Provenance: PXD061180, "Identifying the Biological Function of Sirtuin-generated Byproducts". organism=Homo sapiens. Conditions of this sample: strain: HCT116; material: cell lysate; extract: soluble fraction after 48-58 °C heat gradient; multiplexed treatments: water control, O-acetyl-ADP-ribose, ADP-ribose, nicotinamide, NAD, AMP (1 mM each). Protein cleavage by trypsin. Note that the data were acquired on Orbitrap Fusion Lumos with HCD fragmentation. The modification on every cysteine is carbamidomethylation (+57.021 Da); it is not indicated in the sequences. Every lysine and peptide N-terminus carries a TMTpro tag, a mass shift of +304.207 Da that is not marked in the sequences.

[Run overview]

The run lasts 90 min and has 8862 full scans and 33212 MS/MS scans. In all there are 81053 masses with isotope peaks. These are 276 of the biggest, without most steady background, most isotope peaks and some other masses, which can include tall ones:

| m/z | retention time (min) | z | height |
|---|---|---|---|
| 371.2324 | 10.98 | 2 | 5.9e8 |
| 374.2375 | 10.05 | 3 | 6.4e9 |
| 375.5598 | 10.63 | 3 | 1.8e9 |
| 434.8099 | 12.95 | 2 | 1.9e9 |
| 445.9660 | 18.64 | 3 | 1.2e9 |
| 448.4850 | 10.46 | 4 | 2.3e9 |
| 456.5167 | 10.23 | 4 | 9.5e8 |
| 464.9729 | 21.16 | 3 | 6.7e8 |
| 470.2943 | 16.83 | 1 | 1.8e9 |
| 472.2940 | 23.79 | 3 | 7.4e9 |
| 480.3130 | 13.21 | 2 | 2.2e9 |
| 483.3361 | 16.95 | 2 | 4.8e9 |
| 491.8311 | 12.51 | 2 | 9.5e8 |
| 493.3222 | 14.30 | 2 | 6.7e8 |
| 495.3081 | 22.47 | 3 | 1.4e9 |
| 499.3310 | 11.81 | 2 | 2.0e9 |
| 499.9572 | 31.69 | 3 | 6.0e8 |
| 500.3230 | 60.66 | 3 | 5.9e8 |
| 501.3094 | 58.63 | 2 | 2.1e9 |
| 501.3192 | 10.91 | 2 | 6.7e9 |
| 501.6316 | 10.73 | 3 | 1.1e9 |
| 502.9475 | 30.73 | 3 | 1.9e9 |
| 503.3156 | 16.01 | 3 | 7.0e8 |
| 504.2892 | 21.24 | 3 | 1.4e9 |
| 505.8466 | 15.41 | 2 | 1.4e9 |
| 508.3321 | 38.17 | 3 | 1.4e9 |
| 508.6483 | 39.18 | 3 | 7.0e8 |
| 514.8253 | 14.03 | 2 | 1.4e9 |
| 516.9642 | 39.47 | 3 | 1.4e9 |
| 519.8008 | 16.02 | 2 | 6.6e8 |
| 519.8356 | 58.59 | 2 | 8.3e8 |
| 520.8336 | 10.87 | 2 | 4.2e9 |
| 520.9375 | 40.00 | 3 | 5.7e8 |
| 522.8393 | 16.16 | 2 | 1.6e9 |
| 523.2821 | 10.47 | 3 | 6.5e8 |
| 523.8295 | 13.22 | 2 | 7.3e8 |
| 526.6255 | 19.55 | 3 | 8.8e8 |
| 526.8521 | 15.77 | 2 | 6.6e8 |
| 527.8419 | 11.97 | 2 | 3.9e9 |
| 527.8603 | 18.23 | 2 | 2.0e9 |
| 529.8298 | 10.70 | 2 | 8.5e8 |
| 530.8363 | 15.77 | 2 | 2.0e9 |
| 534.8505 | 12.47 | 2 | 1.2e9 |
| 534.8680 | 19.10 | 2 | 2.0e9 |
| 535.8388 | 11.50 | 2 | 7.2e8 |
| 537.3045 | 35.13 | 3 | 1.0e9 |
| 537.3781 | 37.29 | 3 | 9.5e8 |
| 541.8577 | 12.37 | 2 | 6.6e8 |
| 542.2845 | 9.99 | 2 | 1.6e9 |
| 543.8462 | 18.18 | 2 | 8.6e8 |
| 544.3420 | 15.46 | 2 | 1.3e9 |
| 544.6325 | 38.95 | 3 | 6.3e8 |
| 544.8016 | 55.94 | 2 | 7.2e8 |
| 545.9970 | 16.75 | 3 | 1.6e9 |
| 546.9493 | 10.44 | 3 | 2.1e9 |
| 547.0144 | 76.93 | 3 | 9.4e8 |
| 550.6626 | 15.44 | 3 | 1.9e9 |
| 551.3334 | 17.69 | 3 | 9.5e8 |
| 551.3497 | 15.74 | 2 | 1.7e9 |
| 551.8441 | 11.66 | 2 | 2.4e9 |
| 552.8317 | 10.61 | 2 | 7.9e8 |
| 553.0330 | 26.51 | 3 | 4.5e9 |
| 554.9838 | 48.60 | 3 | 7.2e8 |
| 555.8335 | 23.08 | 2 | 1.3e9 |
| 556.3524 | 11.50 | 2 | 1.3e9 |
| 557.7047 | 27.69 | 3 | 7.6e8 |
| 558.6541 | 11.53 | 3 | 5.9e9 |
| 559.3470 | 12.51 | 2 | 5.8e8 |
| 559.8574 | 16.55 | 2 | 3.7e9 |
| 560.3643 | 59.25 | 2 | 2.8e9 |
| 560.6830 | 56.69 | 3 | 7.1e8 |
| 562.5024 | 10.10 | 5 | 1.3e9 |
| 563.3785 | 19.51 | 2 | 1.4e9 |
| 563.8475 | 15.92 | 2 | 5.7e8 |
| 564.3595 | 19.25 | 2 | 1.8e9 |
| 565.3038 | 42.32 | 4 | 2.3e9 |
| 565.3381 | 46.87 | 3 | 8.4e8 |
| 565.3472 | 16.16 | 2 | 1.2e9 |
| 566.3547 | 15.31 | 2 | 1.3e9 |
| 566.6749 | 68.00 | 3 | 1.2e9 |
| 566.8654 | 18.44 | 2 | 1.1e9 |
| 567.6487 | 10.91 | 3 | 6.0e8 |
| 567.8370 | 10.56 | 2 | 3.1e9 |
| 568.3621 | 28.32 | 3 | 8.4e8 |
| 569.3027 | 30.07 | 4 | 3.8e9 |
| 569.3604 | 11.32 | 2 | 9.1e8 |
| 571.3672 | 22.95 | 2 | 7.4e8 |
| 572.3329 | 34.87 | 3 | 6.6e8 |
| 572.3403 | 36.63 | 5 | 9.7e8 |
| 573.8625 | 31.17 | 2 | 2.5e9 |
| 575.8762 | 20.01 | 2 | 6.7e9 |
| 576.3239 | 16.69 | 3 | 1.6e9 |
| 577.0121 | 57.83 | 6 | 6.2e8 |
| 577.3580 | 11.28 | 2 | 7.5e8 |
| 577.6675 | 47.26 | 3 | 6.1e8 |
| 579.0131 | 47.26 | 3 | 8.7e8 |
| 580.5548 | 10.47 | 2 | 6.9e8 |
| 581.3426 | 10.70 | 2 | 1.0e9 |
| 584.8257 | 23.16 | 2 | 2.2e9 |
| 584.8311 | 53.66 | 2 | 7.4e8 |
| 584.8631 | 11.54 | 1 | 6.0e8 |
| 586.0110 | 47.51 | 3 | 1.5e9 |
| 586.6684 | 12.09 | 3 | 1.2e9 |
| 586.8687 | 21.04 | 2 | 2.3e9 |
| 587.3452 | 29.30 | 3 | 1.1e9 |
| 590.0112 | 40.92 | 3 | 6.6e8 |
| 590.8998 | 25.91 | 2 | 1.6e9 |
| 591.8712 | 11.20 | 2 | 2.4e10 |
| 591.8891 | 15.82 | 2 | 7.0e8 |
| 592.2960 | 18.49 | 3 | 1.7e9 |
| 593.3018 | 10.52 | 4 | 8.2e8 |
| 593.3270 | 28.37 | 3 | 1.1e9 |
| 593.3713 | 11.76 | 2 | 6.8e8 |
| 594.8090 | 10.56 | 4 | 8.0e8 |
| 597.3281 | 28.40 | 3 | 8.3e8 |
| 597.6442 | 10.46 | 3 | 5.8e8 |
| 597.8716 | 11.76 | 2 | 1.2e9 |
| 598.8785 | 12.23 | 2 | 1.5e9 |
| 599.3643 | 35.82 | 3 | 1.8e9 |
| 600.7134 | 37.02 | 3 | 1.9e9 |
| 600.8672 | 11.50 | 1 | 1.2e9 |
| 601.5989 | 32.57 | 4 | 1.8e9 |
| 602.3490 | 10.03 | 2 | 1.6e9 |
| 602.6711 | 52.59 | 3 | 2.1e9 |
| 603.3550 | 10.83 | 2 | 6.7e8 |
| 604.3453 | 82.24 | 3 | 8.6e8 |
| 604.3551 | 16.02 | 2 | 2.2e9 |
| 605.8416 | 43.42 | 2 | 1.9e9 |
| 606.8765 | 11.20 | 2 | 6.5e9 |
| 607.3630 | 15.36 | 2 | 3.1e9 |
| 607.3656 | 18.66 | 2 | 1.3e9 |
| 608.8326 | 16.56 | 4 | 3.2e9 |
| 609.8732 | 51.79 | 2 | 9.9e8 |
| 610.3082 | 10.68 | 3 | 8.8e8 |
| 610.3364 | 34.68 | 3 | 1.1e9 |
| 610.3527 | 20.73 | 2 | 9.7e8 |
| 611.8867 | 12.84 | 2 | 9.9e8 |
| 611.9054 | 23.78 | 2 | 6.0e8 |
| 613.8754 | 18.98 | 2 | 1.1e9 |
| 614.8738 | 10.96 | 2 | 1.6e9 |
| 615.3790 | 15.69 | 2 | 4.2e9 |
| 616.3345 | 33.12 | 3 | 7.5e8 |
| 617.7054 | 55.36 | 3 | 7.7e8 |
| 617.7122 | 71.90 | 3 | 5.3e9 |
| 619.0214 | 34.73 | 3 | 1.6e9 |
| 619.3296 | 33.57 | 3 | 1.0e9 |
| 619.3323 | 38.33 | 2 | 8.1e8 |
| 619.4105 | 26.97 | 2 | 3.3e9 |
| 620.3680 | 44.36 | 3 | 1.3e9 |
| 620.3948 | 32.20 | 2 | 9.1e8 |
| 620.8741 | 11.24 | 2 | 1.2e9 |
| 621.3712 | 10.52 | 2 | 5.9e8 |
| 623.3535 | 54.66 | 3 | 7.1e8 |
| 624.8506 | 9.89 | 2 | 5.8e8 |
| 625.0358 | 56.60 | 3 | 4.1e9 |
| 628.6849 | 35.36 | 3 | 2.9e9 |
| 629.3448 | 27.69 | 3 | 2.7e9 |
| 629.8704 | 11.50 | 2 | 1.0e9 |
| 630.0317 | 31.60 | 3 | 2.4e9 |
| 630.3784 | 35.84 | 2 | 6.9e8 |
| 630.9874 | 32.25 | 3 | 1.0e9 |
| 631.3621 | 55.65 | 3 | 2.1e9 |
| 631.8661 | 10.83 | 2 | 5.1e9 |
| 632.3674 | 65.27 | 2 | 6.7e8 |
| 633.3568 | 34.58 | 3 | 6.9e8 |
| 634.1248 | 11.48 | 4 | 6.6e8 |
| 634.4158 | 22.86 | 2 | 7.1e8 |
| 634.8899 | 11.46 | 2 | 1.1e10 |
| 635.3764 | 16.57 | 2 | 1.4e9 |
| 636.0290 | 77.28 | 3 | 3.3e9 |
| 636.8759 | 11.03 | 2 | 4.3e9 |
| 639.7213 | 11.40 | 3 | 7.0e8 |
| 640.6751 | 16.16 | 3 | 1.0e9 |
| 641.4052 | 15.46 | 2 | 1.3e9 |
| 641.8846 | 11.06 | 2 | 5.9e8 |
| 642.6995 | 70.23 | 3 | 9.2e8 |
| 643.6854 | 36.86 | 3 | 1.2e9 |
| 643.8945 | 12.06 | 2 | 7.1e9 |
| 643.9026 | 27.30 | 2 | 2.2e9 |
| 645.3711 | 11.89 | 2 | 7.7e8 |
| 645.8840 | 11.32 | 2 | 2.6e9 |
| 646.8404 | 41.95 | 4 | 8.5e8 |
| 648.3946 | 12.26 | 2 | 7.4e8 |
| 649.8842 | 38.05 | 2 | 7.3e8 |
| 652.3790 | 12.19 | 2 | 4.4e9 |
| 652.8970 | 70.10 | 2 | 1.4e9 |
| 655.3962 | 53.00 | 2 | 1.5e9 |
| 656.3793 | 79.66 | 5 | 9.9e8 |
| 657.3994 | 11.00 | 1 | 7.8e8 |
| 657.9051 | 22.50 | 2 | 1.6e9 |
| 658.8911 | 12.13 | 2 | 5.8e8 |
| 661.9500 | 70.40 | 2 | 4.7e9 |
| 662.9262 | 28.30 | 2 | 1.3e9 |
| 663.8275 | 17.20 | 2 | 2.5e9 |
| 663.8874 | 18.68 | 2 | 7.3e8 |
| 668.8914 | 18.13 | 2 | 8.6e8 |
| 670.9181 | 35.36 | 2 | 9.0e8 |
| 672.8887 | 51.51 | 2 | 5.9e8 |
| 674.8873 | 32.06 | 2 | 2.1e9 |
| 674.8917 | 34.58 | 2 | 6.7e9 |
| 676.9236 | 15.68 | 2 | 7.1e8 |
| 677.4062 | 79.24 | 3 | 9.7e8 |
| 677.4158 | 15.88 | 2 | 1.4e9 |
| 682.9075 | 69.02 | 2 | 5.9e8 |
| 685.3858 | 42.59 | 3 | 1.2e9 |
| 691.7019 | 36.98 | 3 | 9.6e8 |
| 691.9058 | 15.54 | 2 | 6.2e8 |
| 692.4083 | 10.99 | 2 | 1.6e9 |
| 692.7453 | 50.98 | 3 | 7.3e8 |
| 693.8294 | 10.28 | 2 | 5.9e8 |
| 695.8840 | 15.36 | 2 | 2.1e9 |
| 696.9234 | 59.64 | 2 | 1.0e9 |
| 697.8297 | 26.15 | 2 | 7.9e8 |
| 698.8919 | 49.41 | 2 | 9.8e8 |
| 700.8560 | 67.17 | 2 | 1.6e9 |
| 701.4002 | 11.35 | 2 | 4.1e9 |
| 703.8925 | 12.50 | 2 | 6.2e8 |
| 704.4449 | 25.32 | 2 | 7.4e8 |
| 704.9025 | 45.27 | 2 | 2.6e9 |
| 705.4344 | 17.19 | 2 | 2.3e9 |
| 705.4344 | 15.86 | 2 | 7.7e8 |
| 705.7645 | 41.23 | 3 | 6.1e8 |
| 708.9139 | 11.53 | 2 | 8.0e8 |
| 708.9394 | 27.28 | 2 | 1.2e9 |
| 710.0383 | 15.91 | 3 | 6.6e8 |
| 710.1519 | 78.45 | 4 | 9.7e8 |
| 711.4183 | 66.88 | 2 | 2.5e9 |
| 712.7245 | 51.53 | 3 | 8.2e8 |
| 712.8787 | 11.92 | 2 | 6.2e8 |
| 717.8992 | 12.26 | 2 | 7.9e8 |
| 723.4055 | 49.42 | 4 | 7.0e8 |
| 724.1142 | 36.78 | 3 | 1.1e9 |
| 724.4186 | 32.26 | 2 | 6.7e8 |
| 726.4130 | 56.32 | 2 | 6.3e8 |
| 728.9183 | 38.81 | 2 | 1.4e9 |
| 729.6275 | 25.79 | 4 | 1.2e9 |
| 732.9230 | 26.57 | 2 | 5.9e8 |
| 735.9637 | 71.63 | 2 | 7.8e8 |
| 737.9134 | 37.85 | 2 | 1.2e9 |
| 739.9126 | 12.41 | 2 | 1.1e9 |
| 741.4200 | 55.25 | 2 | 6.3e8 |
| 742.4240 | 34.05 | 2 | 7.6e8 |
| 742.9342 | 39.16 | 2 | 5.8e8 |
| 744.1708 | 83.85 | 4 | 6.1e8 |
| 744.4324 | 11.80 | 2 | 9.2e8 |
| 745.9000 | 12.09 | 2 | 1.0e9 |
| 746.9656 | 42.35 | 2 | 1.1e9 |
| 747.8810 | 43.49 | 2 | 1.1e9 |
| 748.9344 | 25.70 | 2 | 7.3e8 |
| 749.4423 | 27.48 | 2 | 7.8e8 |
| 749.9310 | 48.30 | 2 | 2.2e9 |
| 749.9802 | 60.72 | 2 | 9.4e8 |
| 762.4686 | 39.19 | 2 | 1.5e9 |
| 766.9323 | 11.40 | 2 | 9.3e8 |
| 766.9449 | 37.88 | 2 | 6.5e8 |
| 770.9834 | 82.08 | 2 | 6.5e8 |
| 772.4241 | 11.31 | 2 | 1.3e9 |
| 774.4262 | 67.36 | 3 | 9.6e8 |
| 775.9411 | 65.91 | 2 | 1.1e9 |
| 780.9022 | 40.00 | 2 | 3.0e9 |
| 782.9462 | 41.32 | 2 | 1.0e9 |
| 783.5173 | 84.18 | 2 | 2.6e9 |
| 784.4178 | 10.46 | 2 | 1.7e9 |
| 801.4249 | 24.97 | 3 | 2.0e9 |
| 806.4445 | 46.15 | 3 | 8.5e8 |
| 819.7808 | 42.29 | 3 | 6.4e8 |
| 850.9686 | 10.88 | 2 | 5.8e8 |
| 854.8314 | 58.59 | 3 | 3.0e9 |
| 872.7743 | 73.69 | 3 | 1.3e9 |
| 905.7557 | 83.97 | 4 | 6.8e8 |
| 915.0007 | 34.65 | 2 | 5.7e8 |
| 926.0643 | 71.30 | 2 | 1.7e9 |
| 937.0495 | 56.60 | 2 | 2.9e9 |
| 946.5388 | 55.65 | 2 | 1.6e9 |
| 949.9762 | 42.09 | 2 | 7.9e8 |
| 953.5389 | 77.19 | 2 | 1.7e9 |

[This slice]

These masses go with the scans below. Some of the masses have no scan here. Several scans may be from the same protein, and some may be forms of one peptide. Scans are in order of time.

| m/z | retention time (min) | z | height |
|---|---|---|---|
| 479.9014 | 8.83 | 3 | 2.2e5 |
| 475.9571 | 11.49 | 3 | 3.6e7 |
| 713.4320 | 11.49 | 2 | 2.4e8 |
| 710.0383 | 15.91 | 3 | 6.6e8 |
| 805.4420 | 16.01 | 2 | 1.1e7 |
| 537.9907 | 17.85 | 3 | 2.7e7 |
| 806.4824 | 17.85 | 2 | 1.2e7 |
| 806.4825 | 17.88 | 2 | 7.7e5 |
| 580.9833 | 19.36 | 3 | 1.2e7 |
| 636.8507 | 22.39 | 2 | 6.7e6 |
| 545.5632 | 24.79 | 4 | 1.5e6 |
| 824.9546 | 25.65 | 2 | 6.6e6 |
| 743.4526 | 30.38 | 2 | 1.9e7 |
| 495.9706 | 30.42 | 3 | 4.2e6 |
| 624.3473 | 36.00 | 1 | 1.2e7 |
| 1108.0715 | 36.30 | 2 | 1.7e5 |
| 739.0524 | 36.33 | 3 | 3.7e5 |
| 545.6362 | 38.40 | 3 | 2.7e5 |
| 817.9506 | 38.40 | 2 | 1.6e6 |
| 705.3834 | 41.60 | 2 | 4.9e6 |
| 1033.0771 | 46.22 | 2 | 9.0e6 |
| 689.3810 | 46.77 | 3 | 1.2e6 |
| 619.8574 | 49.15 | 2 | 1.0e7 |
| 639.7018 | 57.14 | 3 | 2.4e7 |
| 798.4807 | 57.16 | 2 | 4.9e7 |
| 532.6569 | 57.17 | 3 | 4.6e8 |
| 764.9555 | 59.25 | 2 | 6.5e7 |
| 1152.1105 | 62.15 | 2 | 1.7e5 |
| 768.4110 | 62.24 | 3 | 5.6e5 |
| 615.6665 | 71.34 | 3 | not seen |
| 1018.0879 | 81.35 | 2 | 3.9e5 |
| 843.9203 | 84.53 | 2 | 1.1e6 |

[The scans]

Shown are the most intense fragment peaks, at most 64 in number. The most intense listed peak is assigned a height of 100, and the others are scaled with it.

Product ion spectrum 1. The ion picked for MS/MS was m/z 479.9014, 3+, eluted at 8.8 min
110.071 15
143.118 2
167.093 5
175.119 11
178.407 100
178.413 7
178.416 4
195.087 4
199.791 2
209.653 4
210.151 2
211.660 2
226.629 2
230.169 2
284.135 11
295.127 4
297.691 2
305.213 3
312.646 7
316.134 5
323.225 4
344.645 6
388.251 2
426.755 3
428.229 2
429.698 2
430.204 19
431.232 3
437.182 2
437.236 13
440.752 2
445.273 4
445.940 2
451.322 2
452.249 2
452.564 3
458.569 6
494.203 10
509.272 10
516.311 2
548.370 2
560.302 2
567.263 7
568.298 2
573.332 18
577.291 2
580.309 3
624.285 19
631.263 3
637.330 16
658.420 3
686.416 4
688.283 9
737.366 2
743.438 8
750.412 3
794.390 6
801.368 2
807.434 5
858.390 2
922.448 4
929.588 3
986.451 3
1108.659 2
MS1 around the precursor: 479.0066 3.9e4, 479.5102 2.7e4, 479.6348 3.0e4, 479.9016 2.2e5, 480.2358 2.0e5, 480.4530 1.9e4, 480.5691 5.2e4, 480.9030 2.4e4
Marked peaks:
- y1 +R, 175.119
- y3 +M[Oxidation]D, 437.182
- y4 +G, 494.203
- y5 +H, 631.263
- y5^2, 316.134
- y6 +G, 688.283
- y6^2, 344.645
- y7 +L, 801.368
- y8 +G, 858.390
- y8^2, 429.698
- y10 +GA, 986.451
- b1 +M[Oxidation], 452.249
- b2 +G, 509.272
- b3 +A, 580.309
- b4 +G, 637.330
- b5 +L, 750.412
- b6 +G, 807.434
- y4-64, 430.204
- y5-64, 567.263
- y5-64^2, 284.135
- y6-64, 624.285
- y6-64^2, 312.646
- y7-64, 737.366
- y8-64, 794.390
- y10-64, 922.448
- b2-64, 445.273
- b3-64, 516.311
- b4-64, 573.332
- b5-64, 686.416
- b6-64, 743.438
- precursor-64^3, 458.569
- imm. H, 110.071
- whole tag, 305.213
Sequences that fit:
1) M[Oxidation]GAGLGHGM[Oxidation]DR	99%

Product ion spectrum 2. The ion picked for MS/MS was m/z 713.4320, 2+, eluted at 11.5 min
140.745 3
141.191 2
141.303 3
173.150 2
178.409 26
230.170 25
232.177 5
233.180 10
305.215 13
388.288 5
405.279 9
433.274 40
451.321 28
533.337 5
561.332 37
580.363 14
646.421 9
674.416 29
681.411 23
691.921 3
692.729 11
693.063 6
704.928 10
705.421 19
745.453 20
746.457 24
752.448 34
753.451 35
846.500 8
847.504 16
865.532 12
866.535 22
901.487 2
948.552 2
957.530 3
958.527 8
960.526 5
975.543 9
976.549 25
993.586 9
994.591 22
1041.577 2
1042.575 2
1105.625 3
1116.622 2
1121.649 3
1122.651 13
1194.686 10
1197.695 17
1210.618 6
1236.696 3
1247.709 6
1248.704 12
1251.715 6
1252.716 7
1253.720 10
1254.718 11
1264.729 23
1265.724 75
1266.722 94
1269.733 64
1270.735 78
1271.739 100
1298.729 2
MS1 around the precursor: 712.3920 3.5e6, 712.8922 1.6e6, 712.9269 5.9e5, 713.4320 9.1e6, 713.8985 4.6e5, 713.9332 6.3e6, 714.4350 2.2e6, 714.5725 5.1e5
Marked peaks:
- y1 +K, 451.321
- y2 +E, 580.363
- y3 +T, 681.411
- y4 +A, 752.448
- y5 +I, 865.532
- y6 +Q, 993.586
- b1 +Q, 433.274
- b2 +Q, 561.332
- b3 +I, 674.416
- b4 +A, 745.453
- b5 +T, 846.500
- b6 +E, 975.543
- b6-18, 957.530
- a1, 405.279
- a2, 533.337
- a3, 646.421
- whole tag, 305.215
Sequences that fit:
1) QQIATEK	99%

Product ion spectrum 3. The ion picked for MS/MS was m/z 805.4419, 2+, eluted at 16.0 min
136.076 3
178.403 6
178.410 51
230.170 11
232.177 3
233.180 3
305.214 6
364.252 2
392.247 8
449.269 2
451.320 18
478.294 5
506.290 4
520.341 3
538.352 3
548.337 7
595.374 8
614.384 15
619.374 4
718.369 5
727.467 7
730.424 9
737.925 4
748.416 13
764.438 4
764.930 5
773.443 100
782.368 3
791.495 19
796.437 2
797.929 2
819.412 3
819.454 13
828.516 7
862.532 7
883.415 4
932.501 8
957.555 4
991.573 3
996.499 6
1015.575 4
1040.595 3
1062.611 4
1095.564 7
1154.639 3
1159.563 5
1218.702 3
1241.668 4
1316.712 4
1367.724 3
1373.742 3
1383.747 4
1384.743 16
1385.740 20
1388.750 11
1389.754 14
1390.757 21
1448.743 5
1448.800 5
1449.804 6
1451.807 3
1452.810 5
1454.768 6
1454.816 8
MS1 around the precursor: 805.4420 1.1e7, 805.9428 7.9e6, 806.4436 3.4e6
Marked peaks:
- y1 +K, 451.320
- y2 +Y, 614.384
- y3 +L, 727.467
- y4 +T, 828.516
- y5 +E, 957.555
- b1 +S, 392.247
- b2 +N, 506.290
- b4 +M[Oxidation]E, 782.368
- b5 +T, 883.415
- b6 +L, 996.499
- b7 +Y, 1159.563
- y6-64, 1040.595
- y7-64, 1154.639
- b4-64, 718.369
- b5-64, 819.412
- b6-64, 932.501
- b7-64, 1095.564
- a1, 364.252
- a2, 478.294
- precursor-64^2, 773.443
- precursor-18^2, 796.437
- imm. Y, 136.076
- whole tag, 305.214
Sequences that fit:
1) SNM[Oxidation]ETLYK	99%

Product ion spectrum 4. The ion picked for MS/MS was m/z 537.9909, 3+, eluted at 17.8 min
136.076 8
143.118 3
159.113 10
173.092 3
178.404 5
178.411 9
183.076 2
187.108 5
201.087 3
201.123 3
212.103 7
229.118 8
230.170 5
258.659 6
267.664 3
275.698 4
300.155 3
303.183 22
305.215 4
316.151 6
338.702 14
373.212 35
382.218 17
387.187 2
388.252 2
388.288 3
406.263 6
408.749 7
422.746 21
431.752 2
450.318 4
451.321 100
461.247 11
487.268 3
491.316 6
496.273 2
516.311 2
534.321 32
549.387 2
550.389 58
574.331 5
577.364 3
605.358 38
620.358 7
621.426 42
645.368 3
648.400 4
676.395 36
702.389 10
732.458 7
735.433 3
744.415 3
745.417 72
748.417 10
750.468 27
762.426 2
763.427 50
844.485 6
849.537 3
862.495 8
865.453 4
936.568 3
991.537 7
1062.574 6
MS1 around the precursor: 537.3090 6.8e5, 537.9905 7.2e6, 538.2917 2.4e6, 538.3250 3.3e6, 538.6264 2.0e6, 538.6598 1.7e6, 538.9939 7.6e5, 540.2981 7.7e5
Marked peaks:
- y1 +K, 451.321
- y2 +V, 550.389
- y2^2, 275.698
- y3 +A, 621.426
- y4 +E, 750.468
- y5 +V, 849.537
- y6 +S, 936.568
- b1 +T, 406.263
- b2 +Q, 534.321
- b3 +A, 605.358
- b4 +A, 676.395
- b5 +S, 763.427
- b6 +V, 862.495
- b7 +E, 991.537
- b8 +A, 1062.574
- y4-18, 732.458
- b2-18, 516.311
- b5-18, 745.417
- b6-18, 844.485
- a3, 577.364
- a4, 648.400
- a5, 735.433
- int(SV-28), 159.113
- int(EA-28), 173.092
- int(EA-18), 183.076
- int(SV), 187.108
- int(EA), 201.087
- int(VE-28), 201.123
- int(VE), 229.118
- int(VEA), 300.155
- int(SVE), 316.151
- int(ASVE), 387.187
- whole tag, 305.215
Sequences that fit:
1) TQAASVEAVK	99%

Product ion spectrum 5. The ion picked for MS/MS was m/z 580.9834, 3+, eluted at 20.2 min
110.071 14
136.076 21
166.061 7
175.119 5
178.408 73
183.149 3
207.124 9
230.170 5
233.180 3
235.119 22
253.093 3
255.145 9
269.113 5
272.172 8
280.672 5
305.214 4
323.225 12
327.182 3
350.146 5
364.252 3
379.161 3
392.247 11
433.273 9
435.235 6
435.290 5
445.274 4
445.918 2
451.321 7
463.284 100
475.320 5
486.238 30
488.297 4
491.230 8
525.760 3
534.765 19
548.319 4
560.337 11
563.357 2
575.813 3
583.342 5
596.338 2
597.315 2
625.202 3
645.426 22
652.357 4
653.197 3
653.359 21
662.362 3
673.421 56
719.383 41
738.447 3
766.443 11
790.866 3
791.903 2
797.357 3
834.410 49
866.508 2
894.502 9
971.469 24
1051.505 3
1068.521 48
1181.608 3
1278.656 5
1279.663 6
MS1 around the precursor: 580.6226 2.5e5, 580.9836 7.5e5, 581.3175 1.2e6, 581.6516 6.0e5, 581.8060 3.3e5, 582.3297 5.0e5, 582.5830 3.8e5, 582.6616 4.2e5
Marked peaks:
- y1 +R, 175.119
- y2 +P, 272.172
- y3 +Y, 435.235
- y4 +L, 548.319
- y5 +N, 662.362
- y6 +G, 719.383
- y7 +D, 834.410
- y8 +H, 971.469
- y8^2, 486.238
- y9 +P, 1068.521
- y9^2, 534.765
- y10 +I, 1181.608
- y11 +P, 1278.656
- b1 +S, 392.247
- b2 +A, 463.284
- b3 +P, 560.337
- b4 +I, 673.421
- b9^2, 597.315
- y2-17, 255.145
- y9-17, 1051.505
- y9-18^2, 525.760
- b2-18, 445.274
- a1, 364.252
- a2, 435.290
- a4, 645.426
- int(PH-28), 207.124
- int(PH), 235.119
- int(HD), 253.093
- int(PHD), 350.146
- imm. H, 110.071
- imm. Y, 136.076
- whole tag, 305.214
- y11 isotope, 1279.663
Sequences that fit:
1) SAPIPHDGNLYPR	99%

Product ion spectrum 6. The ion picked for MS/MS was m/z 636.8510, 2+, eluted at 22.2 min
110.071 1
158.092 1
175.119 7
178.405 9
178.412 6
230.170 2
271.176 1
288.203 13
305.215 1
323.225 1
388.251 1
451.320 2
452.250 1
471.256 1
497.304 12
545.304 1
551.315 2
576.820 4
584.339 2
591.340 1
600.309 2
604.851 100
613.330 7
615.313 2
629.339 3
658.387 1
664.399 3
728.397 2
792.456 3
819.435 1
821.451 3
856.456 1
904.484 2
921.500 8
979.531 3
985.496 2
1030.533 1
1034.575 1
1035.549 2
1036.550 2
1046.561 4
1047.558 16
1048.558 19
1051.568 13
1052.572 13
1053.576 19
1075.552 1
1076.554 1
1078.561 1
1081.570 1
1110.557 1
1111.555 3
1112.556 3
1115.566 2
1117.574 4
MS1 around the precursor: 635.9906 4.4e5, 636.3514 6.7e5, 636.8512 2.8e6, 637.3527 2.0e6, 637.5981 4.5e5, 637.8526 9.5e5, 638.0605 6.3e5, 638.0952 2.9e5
Marked peaks:
- y1 +R, 175.119
- y2 +L, 288.203
- y4 +QE, 545.304
- y5 +I, 658.387
- y6 +Y, 821.451
- b1 +M[Oxidation], 452.250
- b2 +Y, 615.313
- b3 +I, 728.397
- b4 +Q, 856.456
- b5 +E, 985.496
- y1-17, 158.092
- y2-17, 271.176
- b2-64, 551.315
- b3-64, 664.399
- b4-64, 792.456
- b5-64, 921.500
- precursor-64^2, 604.851
- whole tag, 305.215
Sequences that fit:
1) M[Oxidation]YIQELR	85%
2) none of these	15%

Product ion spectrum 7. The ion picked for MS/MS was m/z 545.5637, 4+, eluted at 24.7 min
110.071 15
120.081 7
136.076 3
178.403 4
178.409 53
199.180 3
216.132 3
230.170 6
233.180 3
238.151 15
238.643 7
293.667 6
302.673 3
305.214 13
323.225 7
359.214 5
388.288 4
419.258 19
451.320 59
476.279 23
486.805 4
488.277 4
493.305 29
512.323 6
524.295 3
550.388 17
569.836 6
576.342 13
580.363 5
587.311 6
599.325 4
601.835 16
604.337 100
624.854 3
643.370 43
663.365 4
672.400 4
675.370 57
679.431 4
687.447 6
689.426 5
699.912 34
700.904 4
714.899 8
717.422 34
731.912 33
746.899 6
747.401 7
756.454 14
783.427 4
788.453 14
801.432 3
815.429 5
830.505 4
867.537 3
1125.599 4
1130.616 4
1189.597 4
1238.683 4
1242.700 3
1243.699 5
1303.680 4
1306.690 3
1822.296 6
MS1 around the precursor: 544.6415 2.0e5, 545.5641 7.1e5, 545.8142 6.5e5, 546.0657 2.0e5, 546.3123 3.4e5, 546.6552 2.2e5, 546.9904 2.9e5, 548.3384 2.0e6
Marked peaks:
- y1 +K, 451.320
- y2 +V, 550.388
- y3 +H, 687.447
- y7^2, 601.835
- y8^2 +F, 675.370
- y9^2 +L, 731.912
- y9^3, 488.277
- y10^2 +L, 788.453
- b1 +N, 419.258
- b2 +G, 476.279
- b3 +Q, 604.337
- b4 +L, 717.422
- b5 +L, 830.505
- b8^2 +FDR, 624.854
- b10^2 +PM[Oxidation], 746.899
- b11^2 +H, 815.429
- y5-64, 867.537
- y7-64^2, 569.836
- y8-64^2, 643.370
- y9-64^2, 699.912
- y10-64^2, 756.454
- b3-17, 587.311
- a3, 576.342
- a4, 689.426
- imm. H, 110.071
- imm. F, 120.081
- whole tag, 305.214
- b10^2 isotope, 747.401
Sequences that fit:
1) NGQLLFDRPM[Oxidation]HVK	98%

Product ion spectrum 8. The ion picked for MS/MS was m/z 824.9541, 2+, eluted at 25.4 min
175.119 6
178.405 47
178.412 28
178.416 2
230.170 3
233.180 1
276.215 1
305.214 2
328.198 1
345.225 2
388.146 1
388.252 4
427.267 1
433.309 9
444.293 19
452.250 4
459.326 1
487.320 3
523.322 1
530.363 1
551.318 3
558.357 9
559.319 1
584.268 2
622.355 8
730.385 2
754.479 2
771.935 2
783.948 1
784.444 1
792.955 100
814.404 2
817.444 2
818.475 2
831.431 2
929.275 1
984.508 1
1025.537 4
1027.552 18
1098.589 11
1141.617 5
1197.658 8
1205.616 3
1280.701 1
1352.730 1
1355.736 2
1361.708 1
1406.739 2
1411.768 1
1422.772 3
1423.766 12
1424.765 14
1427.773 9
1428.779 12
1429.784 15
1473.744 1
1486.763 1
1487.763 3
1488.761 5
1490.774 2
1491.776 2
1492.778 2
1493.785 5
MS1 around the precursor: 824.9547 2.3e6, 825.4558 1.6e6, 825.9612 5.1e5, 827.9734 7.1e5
Marked peaks:
- y1 +R, 175.119
- y3 +GI, 345.225
- y4 +V, 444.293
- y5 +D, 559.319
- y7 +GN, 730.385
- y8 +T, 831.431
- y10 +PV, 1027.552
- y11 +A, 1098.589
- y12 +V, 1197.658
- b1 +M[Oxidation], 452.250
- b2 +V, 551.318
- b3 +A, 622.355
- b5 +PV, 818.475
- b9, 1205.616
- b11 +VG, 1361.708
- y3-17, 328.198
- y4-17, 427.267
- y8-17, 814.404
- b2-64, 487.320
- b3-64, 558.357
- b5-64, 754.479
- b9-64, 1141.617
- a2, 523.322
- precursor-64^2, 792.955
- int(TGND), 388.146
- int(PVTGND), 584.268
- whole tag, 305.214
Sequences that fit:
1) M[Oxidation]VAPVTGNDVGIR	99%

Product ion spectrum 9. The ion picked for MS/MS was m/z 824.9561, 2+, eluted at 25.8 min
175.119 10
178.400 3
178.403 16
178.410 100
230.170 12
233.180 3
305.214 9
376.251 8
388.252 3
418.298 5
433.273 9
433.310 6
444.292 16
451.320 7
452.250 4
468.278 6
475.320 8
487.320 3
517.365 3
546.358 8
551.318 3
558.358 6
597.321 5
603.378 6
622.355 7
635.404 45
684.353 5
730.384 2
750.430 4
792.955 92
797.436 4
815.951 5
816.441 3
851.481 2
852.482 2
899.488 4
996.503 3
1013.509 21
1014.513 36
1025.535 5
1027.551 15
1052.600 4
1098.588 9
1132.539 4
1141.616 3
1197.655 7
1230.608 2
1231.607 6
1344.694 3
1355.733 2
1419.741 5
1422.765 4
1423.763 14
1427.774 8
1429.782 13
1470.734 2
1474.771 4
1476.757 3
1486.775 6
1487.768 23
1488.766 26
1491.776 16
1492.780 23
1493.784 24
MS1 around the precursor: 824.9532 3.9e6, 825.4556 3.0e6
The same precursor as scan 8 and at about the same time. The peaks in common include that scan's b2, b3, y1, y4, y7, y10, y11 and y12.
Marked peaks:
- y1 +R, 175.119
- y4 +VGI, 444.292
- y7 +GND, 730.384
- y10 +PVT, 1027.551
- y11 +A, 1098.588
- y12 +V, 1197.655
- b1 +M[Oxidation], 452.250
- b2 +V, 551.318
- b3 +A, 622.355
- b2-64, 487.320
- b3-64, 558.358
- b9-64, 1141.616
- precursor-64^2, 792.955
- precursor-18^2, 815.951
- precursor-17^2, 816.441
- whole tag, 305.214
Sequences that fit:
1) M[Oxidation]VAPVTGNDVGIR	75%
2) none of these	25%

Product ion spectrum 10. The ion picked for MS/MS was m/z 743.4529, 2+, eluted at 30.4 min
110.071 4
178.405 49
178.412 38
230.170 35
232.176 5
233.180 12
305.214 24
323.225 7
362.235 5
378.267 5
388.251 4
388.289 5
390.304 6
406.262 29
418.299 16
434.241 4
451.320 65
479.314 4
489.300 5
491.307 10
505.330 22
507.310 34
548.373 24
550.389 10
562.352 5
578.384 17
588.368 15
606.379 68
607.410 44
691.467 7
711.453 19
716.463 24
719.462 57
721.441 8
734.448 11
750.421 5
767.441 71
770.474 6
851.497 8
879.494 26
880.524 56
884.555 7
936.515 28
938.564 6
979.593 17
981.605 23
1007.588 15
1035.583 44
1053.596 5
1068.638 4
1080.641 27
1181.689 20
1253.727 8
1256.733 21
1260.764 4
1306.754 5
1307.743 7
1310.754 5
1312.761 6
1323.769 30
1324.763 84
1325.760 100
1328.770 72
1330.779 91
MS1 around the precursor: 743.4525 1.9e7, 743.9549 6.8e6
Marked peaks:
- y1 +K, 451.320
- y2 +V, 550.389
- y3 +G, 607.410
- y4 +C, 767.441
- y5 +I, 880.524
- y6 +V, 979.593
- y7 +T, 1080.641
- b1 +T, 406.262
- b2 +T, 507.310
- b3 +V, 606.379
- b4 +I, 719.462
- b5 +C, 879.494
- b6 +G, 936.515
- b7 +V, 1035.583
- y4-17, 750.421
- b2-18, 489.300
- b3-18, 588.368
- a1, 378.267
- a2, 479.314
- a3, 578.384
- a4, 691.467
- a5, 851.497
- a7, 1007.588
- precursor-18^2, 734.448
- whole tag, 305.214
Sequences that fit:
1) TTVICGVK	99%

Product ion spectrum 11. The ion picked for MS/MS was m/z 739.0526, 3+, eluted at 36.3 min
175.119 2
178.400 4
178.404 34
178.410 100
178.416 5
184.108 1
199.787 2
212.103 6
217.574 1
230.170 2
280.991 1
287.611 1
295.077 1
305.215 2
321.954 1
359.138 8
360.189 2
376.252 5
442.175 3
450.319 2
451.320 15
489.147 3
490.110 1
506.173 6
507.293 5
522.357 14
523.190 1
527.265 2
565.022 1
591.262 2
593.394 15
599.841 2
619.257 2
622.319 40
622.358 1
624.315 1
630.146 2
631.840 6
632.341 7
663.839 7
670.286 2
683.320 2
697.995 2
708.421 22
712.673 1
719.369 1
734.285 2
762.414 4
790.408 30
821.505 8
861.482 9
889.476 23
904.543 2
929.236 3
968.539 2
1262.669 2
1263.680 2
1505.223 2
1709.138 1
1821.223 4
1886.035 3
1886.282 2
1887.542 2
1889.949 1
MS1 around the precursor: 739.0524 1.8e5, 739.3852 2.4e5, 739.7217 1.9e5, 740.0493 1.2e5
Marked peaks:
- y1 +K, 451.320
- y2 +A, 522.357
- y3 +A, 593.394
- y4 +D, 708.421
- y5 +I, 821.505
- y6 +M[Oxidation], 968.539
- y9^2 +PNM[Oxidation], 663.839
- b1 +A, 376.252
- b2 +M, 507.293
- b3 +D, 622.319
- b4 +P, 719.369
- b5 +A, 790.408
- b6 +V, 889.476
- y6-64, 904.543
- y9-64, 1262.669
- y9-64^2, 631.840
- a5, 762.414
- a6, 861.482
- int(PN-28), 184.108
- int(PN), 212.103
- int(M[Oxidation]M[Oxidation]), 295.077
- int(PNM[Oxidation]), 359.138
- int(PNM[Oxidation]M[Oxidation]), 506.173
- int(M[Oxidation]M[Oxidation]ID), 523.190
- int(PNM[Oxidation]M[Oxidation]I), 619.257
- int(PNM[Oxidation]M[Oxidation]ID), 734.285
- whole tag, 305.215
- y9-64^2 isotope, 632.341
- y9-64 isotope, 1263.680
Sequences that fit:
1) AMDPAVPNM[Oxidation]M[Oxidation]IDAAK	99%

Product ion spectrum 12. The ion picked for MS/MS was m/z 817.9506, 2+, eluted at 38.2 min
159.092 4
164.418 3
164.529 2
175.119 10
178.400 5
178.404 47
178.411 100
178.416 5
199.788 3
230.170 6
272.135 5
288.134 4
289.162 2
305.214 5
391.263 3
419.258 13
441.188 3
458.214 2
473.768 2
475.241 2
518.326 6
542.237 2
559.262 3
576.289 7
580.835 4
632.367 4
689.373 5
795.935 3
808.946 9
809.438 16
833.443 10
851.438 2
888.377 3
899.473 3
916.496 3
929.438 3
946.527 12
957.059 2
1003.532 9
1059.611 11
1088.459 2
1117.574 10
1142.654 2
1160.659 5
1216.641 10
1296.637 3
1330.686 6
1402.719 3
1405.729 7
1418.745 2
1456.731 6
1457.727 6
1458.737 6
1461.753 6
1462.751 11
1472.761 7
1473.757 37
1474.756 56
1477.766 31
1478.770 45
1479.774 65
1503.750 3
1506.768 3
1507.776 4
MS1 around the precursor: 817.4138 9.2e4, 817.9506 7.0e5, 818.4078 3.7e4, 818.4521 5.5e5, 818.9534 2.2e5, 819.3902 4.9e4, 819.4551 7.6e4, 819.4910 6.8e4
Marked peaks:
- y1 +R, 175.119
- y2 +N, 289.162
- y3 +W, 475.241
- y4 +T, 576.289
- y5 +I, 689.373
- y7 +NL, 916.496
- y8 +S, 1003.532
- y9 +N, 1117.574
- y10 +V, 1216.641
- b1 +N, 419.258
- b2 +V, 518.326
- b3 +N, 632.367
- b5 +SN, 833.443
- b6 +L, 946.527
- b7 +I, 1059.611
- b8 +T, 1160.659
- y2-17, 272.135
- y3-17, 458.214
- y4-17, 559.262
- y7-17, 899.473
- b8-18, 1142.654
- a1, 391.263
- precursor-18^2, 808.946
- precursor-17^2, 809.438
- imm. W, 159.092
- whole tag, 305.214
Sequences that fit:
1) NVNSNLITWNR	99%

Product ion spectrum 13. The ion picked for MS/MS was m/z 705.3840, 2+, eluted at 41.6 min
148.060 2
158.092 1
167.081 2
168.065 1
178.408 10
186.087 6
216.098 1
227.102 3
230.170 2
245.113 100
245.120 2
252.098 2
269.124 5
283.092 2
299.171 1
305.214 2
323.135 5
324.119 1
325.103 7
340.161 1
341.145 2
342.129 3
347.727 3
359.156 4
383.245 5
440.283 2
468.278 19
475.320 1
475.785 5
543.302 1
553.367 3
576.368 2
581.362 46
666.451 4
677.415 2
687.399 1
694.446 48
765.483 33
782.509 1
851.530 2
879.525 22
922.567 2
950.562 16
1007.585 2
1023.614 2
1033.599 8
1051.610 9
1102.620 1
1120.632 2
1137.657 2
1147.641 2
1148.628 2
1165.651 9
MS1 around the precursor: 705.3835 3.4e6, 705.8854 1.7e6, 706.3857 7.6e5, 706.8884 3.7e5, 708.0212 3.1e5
Marked peaks:
- y1 +E, 148.060
- y2 +P, 245.113
- y3 +N, 359.156
- b1 +Y, 468.278
- b2 +L, 581.362
- b3 +I, 694.446
- b4 +A, 765.483
- b5 +N, 879.525
- b6 +A, 950.562
- b7 +T, 1051.610
- b8 +N, 1165.651
- y2-18, 227.102
- y3-18, 341.145
- y3-17, 342.129
- b7-18, 1033.599
- b8-18, 1147.641
- b8-17, 1148.628
- a1, 440.283
- a2, 553.367
- a3, 666.451
- a5, 851.530
- a6, 922.567
- a7, 1023.614
- a8, 1137.657
- int(AN-28), 158.092
- int(AN), 186.087
- int(TN), 216.098
- int(IAN), 299.171
- whole tag, 305.214
Sequences that fit:
1) YLIANATNPE	99%

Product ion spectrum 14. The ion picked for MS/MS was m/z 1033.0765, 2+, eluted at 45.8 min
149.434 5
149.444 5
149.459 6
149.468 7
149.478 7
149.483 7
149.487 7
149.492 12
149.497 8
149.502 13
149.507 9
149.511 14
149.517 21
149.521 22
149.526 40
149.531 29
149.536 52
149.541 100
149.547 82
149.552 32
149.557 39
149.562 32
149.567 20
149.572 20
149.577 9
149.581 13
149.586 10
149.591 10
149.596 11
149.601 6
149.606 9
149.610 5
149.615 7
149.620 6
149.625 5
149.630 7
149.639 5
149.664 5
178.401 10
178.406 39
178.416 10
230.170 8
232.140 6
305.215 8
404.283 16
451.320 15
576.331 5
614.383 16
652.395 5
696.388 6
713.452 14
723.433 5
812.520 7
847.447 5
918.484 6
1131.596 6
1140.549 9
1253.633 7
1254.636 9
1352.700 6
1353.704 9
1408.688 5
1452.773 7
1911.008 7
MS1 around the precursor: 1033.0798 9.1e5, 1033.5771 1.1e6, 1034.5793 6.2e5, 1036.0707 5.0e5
Marked peaks:
- y1 +K, 451.320
- y2 +Y, 614.383
- y3 +V, 713.452
- y4 +V, 812.520
- b1 +V, 404.283
- b3 +YE, 696.388
- b7, 1140.549
- b8 +I, 1253.633
- b9 +V, 1352.700
- whole tag, 305.215
- b8 isotope, 1254.636
- b9 isotope, 1353.704
Sequences that fit:
1) VYETDNNIVVYK	90%
Likely co-fragmented peptide: AAEAAEAAAAAAAAGSGK, charge 2, m/z 1034.07; its peaks: b3 576.331, y4 652.395, y5 723.433, b6 847.447, b7 918.484, b10 1131.596

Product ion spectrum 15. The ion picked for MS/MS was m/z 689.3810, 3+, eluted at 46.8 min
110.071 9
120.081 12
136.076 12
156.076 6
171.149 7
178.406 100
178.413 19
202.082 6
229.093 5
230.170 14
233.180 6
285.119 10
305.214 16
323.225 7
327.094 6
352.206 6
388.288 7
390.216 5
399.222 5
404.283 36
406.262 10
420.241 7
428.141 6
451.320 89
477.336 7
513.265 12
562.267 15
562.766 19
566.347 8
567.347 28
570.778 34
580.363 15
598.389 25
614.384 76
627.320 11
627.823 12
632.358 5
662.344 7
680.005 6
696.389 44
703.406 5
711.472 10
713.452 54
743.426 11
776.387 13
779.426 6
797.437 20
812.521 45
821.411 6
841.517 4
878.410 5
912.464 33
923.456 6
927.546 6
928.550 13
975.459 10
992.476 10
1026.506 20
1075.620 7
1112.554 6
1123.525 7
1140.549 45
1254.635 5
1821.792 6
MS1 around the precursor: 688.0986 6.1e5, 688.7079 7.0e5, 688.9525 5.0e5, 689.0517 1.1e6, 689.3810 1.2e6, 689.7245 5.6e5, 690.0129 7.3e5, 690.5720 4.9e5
Marked peaks:
- y1 +K, 451.320
- y2 +Y, 614.384
- y3 +V, 713.452
- y4 +V, 812.521
- b1 +V, 404.283
- b2 +Y, 567.347
- b3 +E, 696.389
- b4 +T, 797.437
- b5 +D, 912.464
- b6 +N, 1026.506
- b7 +N, 1140.549
- b4-18, 779.426
- b7-17, 1123.525
- a7, 1112.554
- int(NN), 229.093
- imm. Y, 136.076
- whole tag, 305.214
Sequences that fit:
1) VYETDNNIVVYK via the M+1 peak	85%
2) none of these	15%

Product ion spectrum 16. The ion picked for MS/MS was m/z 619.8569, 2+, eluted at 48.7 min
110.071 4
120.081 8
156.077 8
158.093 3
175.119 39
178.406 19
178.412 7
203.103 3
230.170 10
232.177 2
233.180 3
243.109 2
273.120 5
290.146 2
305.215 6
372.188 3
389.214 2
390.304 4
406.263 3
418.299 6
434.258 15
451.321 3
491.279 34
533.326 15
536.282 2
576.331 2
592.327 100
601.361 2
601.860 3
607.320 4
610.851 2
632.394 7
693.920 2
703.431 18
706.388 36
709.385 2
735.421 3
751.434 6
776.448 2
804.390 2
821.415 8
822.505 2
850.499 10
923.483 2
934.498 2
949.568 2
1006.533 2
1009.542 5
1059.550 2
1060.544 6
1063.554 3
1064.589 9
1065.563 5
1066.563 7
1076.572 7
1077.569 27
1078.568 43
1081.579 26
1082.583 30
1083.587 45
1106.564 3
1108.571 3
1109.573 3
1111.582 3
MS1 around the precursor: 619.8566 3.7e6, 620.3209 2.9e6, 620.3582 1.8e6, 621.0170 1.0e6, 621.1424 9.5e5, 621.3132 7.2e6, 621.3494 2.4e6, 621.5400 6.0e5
Marked peaks:
- y1 +R, 175.119
- y2 +D, 290.146
- y3 +V, 389.214
- y4 +F, 536.282
- y5 +A, 607.320
- y6 +V, 706.388
- y7 +D, 821.415
- b1 +I, 418.299
- b2 +D, 533.326
- b3 +V, 632.394
- b4 +A, 703.431
- b5 +F, 850.499
- b6 +V, 949.568
- b7 +D, 1064.589
- y1-17, 158.093
- y2-17, 273.120
- y3-17, 372.188
- y7-17, 804.390
- a1, 390.304
- a5, 822.505
- precursor-18^2, 610.851
- imm. F, 120.081
- whole tag, 305.215
Sequences that fit:
1) IDVAFVDR	99%

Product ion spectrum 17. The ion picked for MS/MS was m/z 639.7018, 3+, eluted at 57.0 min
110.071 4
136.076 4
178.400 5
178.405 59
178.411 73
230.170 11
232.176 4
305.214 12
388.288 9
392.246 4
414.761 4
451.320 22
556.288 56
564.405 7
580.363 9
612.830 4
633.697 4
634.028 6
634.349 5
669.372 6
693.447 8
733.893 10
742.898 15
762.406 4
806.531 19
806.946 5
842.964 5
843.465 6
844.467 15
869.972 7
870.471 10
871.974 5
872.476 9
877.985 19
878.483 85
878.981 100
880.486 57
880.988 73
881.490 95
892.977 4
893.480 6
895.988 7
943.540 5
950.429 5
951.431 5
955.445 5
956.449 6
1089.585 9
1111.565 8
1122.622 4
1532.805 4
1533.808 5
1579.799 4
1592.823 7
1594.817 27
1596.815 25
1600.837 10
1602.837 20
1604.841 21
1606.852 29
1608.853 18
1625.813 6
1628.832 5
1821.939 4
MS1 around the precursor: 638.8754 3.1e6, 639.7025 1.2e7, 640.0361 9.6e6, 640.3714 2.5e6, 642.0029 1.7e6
Marked peaks:
- y1 +K, 451.320
- y2 +E, 580.363
- y3 +I, 693.447
- y4 +I, 806.531
- y5 +D[Cation:Na], 943.540
- b1 +S, 392.246
- b3 +NQ, 634.349
- b4 +Q, 762.406
- b7 +LVD[Cation:Na], 1111.565
- precursor-18^3, 633.697
- precursor-17^3, 634.028
- whole tag, 305.214
Sequences that fit:
1) SNQQLVDIIEK, carrying a sodium ion in place of a proton (+21.982 Da) at an undetermined site	40%
2) none of these	60%

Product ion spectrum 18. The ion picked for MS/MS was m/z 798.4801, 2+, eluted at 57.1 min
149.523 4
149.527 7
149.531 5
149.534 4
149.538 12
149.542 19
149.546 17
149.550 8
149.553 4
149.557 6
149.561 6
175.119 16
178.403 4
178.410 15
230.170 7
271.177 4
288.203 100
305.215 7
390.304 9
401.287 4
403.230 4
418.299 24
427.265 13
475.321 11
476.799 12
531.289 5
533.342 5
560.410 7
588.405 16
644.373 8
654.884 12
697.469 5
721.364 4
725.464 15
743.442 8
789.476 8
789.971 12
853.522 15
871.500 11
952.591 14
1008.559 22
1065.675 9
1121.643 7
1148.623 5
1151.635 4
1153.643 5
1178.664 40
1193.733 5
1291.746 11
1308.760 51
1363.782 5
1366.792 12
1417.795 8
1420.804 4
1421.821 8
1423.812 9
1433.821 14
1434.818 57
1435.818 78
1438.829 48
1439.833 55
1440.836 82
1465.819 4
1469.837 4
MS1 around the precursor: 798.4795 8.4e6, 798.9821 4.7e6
Marked peaks:
- y1 +R, 175.119
- y2 +L, 288.203
- y3 +D, 403.230
- y4 +Q, 531.289
- y5 +L, 644.373
- y6 +V, 743.442
- y7 +Q, 871.500
- y8 +H, 1008.559
- y9 +L, 1121.643
- y10 +G, 1178.664
- b1 +L, 418.299
- b2 +G, 475.321
- b3 +L, 588.405
- b4 +H, 725.464
- b5 +Q, 853.522
- b5^2, 427.265
- b6 +V, 952.591
- b6^2, 476.799
- b7 +L, 1065.675
- b7^2, 533.342
- b8 +Q, 1193.733
- b9 +D, 1308.760
- b9^2, 654.884
- y2-17, 271.177
- a1, 390.304
- a3, 560.410
- a4, 697.469
- precursor-18^2, 789.476
- precursor-17^2, 789.971
- whole tag, 305.215
Sequences that fit:
1) LGLHQVLQDLR	99%

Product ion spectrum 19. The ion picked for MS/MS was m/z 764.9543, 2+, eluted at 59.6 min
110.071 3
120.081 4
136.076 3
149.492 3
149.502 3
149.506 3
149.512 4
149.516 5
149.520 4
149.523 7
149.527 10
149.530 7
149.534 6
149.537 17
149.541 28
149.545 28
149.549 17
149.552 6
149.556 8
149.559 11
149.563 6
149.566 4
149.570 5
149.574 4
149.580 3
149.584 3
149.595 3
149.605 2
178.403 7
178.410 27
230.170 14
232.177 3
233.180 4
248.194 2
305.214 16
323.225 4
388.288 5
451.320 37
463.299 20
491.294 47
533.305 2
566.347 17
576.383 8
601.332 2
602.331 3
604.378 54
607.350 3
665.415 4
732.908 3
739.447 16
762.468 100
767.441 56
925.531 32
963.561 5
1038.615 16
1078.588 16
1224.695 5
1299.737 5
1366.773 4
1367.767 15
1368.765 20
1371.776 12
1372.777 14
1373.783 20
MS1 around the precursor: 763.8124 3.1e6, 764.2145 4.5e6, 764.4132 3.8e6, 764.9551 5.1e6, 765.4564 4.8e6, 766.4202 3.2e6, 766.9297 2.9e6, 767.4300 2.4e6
Marked peaks:
- y1 +K, 451.320
- y2 +D, 566.347
- y3 +V, 665.415
- y4 +P, 762.468
- y5 +Y, 925.531
- y6 +L, 1038.615
- b1 +W, 491.294
- b2 +L, 604.378
- b3 +Y, 767.441
- b5 +PV, 963.561
- b6 +D, 1078.588
- a1, 463.299
- a2, 576.383
- a3, 739.447
- imm. Y, 136.076
- whole tag, 305.214
Sequences that fit:
1) WLYPVDK	99%

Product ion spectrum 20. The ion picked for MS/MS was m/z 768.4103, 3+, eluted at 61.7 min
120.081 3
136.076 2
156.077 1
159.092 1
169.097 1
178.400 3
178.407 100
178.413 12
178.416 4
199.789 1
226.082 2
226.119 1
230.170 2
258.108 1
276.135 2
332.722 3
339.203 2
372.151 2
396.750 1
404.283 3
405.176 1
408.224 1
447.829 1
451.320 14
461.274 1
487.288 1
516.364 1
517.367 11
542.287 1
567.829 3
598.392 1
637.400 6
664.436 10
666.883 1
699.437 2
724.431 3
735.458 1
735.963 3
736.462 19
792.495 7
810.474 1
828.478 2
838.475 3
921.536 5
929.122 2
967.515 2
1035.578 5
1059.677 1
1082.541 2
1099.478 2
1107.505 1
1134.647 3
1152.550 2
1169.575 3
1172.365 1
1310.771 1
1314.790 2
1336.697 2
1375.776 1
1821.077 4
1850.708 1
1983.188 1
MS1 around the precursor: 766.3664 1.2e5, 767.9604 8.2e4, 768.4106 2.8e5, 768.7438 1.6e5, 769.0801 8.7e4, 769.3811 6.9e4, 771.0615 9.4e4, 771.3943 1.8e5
Marked peaks:
- y1 +K, 451.320
- y2 +W, 637.400
- y3 +S, 724.431
- y4 +N, 838.475
- y5 +E, 967.515
- y6 +D, 1082.541
- y7 +S, 1169.575
- b1 +V, 404.283
- b2 +I, 517.367
- b3 +F, 664.436
- b4 +Q, 792.495
- b5 +E, 921.536
- b6 +N, 1035.578
- b7 +V, 1134.647
- b9 +SD, 1336.697
- y7-17, 1152.550
- int(QEN), 372.151
- int(FQE), 405.176
- imm. F, 120.081
- imm. W, 159.092
Sequences that fit:
1) VIFQENVSDENSWK	99%

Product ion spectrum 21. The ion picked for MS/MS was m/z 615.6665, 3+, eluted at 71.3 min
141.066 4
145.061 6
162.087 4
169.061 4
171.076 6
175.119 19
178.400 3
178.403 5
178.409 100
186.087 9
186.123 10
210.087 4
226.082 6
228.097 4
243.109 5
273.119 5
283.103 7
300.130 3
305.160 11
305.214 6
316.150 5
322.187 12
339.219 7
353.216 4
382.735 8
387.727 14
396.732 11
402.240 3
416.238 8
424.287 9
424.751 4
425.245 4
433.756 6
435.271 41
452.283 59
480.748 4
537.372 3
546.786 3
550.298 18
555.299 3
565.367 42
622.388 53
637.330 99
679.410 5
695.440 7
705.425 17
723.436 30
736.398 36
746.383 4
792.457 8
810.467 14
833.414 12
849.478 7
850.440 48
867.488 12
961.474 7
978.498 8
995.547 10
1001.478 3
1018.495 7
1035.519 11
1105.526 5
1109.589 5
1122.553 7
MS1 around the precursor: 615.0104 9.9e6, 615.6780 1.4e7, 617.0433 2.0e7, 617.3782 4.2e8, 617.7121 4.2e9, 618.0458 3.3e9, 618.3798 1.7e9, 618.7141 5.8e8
Marked peaks:
- y1 +R, 175.119
- y2 +F, 322.187
- y3 +I, 435.271
- y4 +D, 550.298
- y5 +S, 637.330
- y6 +V, 736.398
- y7 +N, 850.440
- y8 +Q, 978.498
- y9 +G, 1035.519
- y10 +S, 1122.553
- b1 +F, 452.283
- b2 +L, 565.367
- b3 +G, 622.388
- b4 +T, 723.436
- b5 +S, 810.467
- b6 +G, 867.488
- b7 +Q, 995.547
- b8 +N, 1109.589
- y2-17, 305.160
- y7-17, 833.414
- y8-17, 961.474
- y8-18^2, 480.748
- y9-17, 1018.495
- y10-17, 1105.526
- b4-18, 705.425
- b5-18, 792.457
- b6-18, 849.478
- a1, 424.287
- a2, 537.372
- a4, 695.440
- int(SG), 145.061
- int(GQ), 186.087
- int(QN), 243.109
- int(SGQ), 273.119
- int(GQN), 300.130
- int(SDI), 316.150
- whole tag, 305.214
Sequences that fit:
1) FLGTSGQNVSDIFR	99%

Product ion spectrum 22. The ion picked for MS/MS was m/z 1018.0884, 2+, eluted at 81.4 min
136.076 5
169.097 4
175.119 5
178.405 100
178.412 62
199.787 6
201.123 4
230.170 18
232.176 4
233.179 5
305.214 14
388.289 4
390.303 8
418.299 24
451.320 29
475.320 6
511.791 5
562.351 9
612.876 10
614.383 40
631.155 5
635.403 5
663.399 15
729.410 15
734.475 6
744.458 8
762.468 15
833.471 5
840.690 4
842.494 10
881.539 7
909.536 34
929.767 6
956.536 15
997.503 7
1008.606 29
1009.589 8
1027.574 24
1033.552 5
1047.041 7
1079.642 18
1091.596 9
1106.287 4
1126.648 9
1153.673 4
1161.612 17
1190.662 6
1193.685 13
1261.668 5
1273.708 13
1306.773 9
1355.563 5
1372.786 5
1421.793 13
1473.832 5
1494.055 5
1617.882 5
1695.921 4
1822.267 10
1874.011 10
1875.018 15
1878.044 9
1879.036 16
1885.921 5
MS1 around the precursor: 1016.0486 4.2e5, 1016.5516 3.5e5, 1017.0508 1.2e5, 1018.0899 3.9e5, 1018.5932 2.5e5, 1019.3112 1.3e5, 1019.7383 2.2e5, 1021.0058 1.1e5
Marked peaks:
- y1 +K, 451.320
- y2 +Y, 614.383
- y3 +D, 729.410
- y4 +L, 842.494
- y5 +N, 956.536
- y6 +A, 1027.574
- y7 +V, 1126.648
- y8 +F, 1273.708
- y9 +V, 1372.786
- y10 +T, 1473.832
- y12 +GS, 1617.882
- b1 +L, 418.299
- b2 +G, 475.320
- b3 +S, 562.351
- b4 +T, 663.399
- b5 +V, 762.468
- b6 +F, 909.536
- b7 +V, 1008.606
- b8 +A, 1079.642
- b9 +N, 1193.685
- b10 +L, 1306.773
- b11 +D, 1421.793
- b5-18, 744.458
- a1, 390.303
- a4, 635.403
- a5, 734.475
- a6, 881.539
- int(TV), 201.123
- imm. Y, 136.076
- whole tag, 305.214
Sequences that fit:
1) LGSTVFVANLDYK	99%

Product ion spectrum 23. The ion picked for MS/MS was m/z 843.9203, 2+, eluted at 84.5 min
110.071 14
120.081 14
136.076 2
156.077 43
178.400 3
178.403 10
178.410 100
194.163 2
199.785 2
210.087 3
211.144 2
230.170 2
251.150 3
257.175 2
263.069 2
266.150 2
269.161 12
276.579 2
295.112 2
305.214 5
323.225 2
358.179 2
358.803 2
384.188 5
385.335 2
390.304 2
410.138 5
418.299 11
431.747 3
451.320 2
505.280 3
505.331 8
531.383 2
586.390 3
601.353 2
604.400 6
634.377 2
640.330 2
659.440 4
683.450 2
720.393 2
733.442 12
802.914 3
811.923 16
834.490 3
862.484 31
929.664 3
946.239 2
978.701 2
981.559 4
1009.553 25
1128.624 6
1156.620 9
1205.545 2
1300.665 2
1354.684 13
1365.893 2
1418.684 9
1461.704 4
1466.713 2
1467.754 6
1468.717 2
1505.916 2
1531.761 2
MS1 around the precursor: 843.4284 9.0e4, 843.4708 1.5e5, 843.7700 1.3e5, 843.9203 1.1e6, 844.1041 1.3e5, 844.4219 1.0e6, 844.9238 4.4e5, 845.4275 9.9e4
Marked peaks:
- y1 +H, 156.077
- y2 +L, 269.161
- y3 +D, 384.188
- b1 +L, 418.299
- b2 +S, 505.331
- b3 +V, 604.400
- b4 +E, 733.442
- b5 +E, 862.484
- b6 +F, 1009.553
- b7 +F, 1156.620
- b9 +M[Oxidation]D, 1418.684
- b10 +L, 1531.761
- y2-18, 251.150
- y10-64, 1205.545
- b3-18, 586.390
- b9-64, 1354.684
- a1, 390.304
- a5, 834.490
- a6, 981.559
- a7, 1128.624
- precursor-64^2, 811.923
- int(M[Oxidation]D), 263.069
- int(FM[Oxidation]), 295.112
- int(FM[Oxidation]D), 410.138
- imm. H, 110.071
- imm. F, 120.081
- whole tag, 305.214
Sequences that fit:
1) LSVEEFFM[Oxidation]DLH	99%

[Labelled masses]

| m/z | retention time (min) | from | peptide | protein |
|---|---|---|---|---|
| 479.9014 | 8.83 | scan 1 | M[Oxidation]GAGLGHGM[Oxidation]DR | HNRNPM |
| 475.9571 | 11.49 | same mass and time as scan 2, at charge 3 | QQIATEK | DIAPH1 |
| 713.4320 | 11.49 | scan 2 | QQIATEK | DIAPH1 |
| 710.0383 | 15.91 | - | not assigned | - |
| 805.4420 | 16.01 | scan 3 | SNM[Oxidation]ETLYK | DIAPH1 |
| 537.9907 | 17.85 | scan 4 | TQAASVEAVK | POLD2 |
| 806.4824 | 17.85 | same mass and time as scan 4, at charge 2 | TQAASVEAVK | POLD2 |
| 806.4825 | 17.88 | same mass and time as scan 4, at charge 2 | TQAASVEAVK | POLD2 |
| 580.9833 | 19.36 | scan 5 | SAPIPHDGNLYPR | SDCBP |
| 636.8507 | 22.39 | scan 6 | M[Oxidation]YIQELR | DIAPH1 |
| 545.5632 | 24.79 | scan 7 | NGQLLFDRPM[Oxidation]HVK | HNRNPM |
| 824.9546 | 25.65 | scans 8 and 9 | M[Oxidation]VAPVTGNDVGIR | SDCBP |
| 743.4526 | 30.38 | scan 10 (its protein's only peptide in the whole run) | TTVICGVK | EXOSC8 (rests on one peptide) |
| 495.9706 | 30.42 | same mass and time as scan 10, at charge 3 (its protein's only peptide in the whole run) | TTVICGVK | EXOSC8 (rests on one peptide) |
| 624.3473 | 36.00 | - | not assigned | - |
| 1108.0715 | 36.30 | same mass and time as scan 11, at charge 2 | AMDPAVPNM[Oxidation]M[Oxidation]IDAAK | DIAPH1 |
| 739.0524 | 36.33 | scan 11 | AMDPAVPNM[Oxidation]M[Oxidation]IDAAK | DIAPH1 |
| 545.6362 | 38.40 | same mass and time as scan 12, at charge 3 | NVNSNLITWNR | TRIP13 |
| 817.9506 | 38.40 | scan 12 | NVNSNLITWNR | TRIP13 |
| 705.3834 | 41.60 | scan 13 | YLIANATNPE | YWHAQ |
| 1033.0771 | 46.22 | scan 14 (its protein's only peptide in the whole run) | VYETDNNIVVYK | PTS (rests on one peptide) |
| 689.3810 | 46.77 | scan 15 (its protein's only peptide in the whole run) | VYETDNNIVVYK via the M+1 peak | PTS (rests on one peptide) |
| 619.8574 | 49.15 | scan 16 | IDVAFVDR | TRIP13 |
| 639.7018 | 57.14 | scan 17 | SNQQLVDIIEK, carrying a sodium ion in place of a proton (+21.982 Da) at an undetermined site (only a guess) | PSME3, if the peptide is right |
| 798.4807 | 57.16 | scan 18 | LGLHQVLQDLR | DIAPH1 |
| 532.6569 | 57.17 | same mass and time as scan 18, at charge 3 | LGLHQVLQDLR | DIAPH1 |
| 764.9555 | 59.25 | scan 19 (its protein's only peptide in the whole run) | WLYPVDK | CLPTM1L (rests on one peptide) |
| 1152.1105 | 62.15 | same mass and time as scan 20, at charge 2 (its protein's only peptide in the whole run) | VIFQENVSDENSWK | NFAT5 (rests on one peptide) |
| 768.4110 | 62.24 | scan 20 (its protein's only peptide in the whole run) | VIFQENVSDENSWK | NFAT5 (rests on one peptide) |
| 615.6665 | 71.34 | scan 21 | FLGTSGQNVSDIFR | POLD2 |
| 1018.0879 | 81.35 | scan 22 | LGSTVFVANLDYK | HNRNPM |
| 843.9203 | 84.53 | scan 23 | LSVEEFFM[Oxidation]DLH | DIAPH1 |

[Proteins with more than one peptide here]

- Scans 1, 7 and 22: 3 peptides of Heterogeneous nuclear ribonucleoprotein M (HNRNPM, P52272). These scans cover residues 202-214, 265-277 and 419-429 of its 730 residues.
- Scans 2, 3, 6, 11, 18 and 23: 6 peptides of Protein diaphanous homolog 1 (DIAPH1, O60610). These scans cover residues 147-153, 247-261, 341-351, 528-534, 1109-1116 and 1129-1139 of its 1272 residues.
- Scans 4 and 21: 2 peptides of DNA polymerase delta subunit 2 (POLD2, P49005). These scans cover residues 268-277 and 341-354 of its 469 residues.
- Scans 5 and 8: 2 peptides of Syntenin-1 (SDCBP, O00560). These scans cover residues 36-48 and 92-104 of its 298 residues. Scan 9 may belong here too.
- Scans 12 and 16: 2 peptides of Pachytene checkpoint protein 2 homolog (TRIP13, Q15645). These scans cover residues 163-173 and 305-312 of its 432 residues.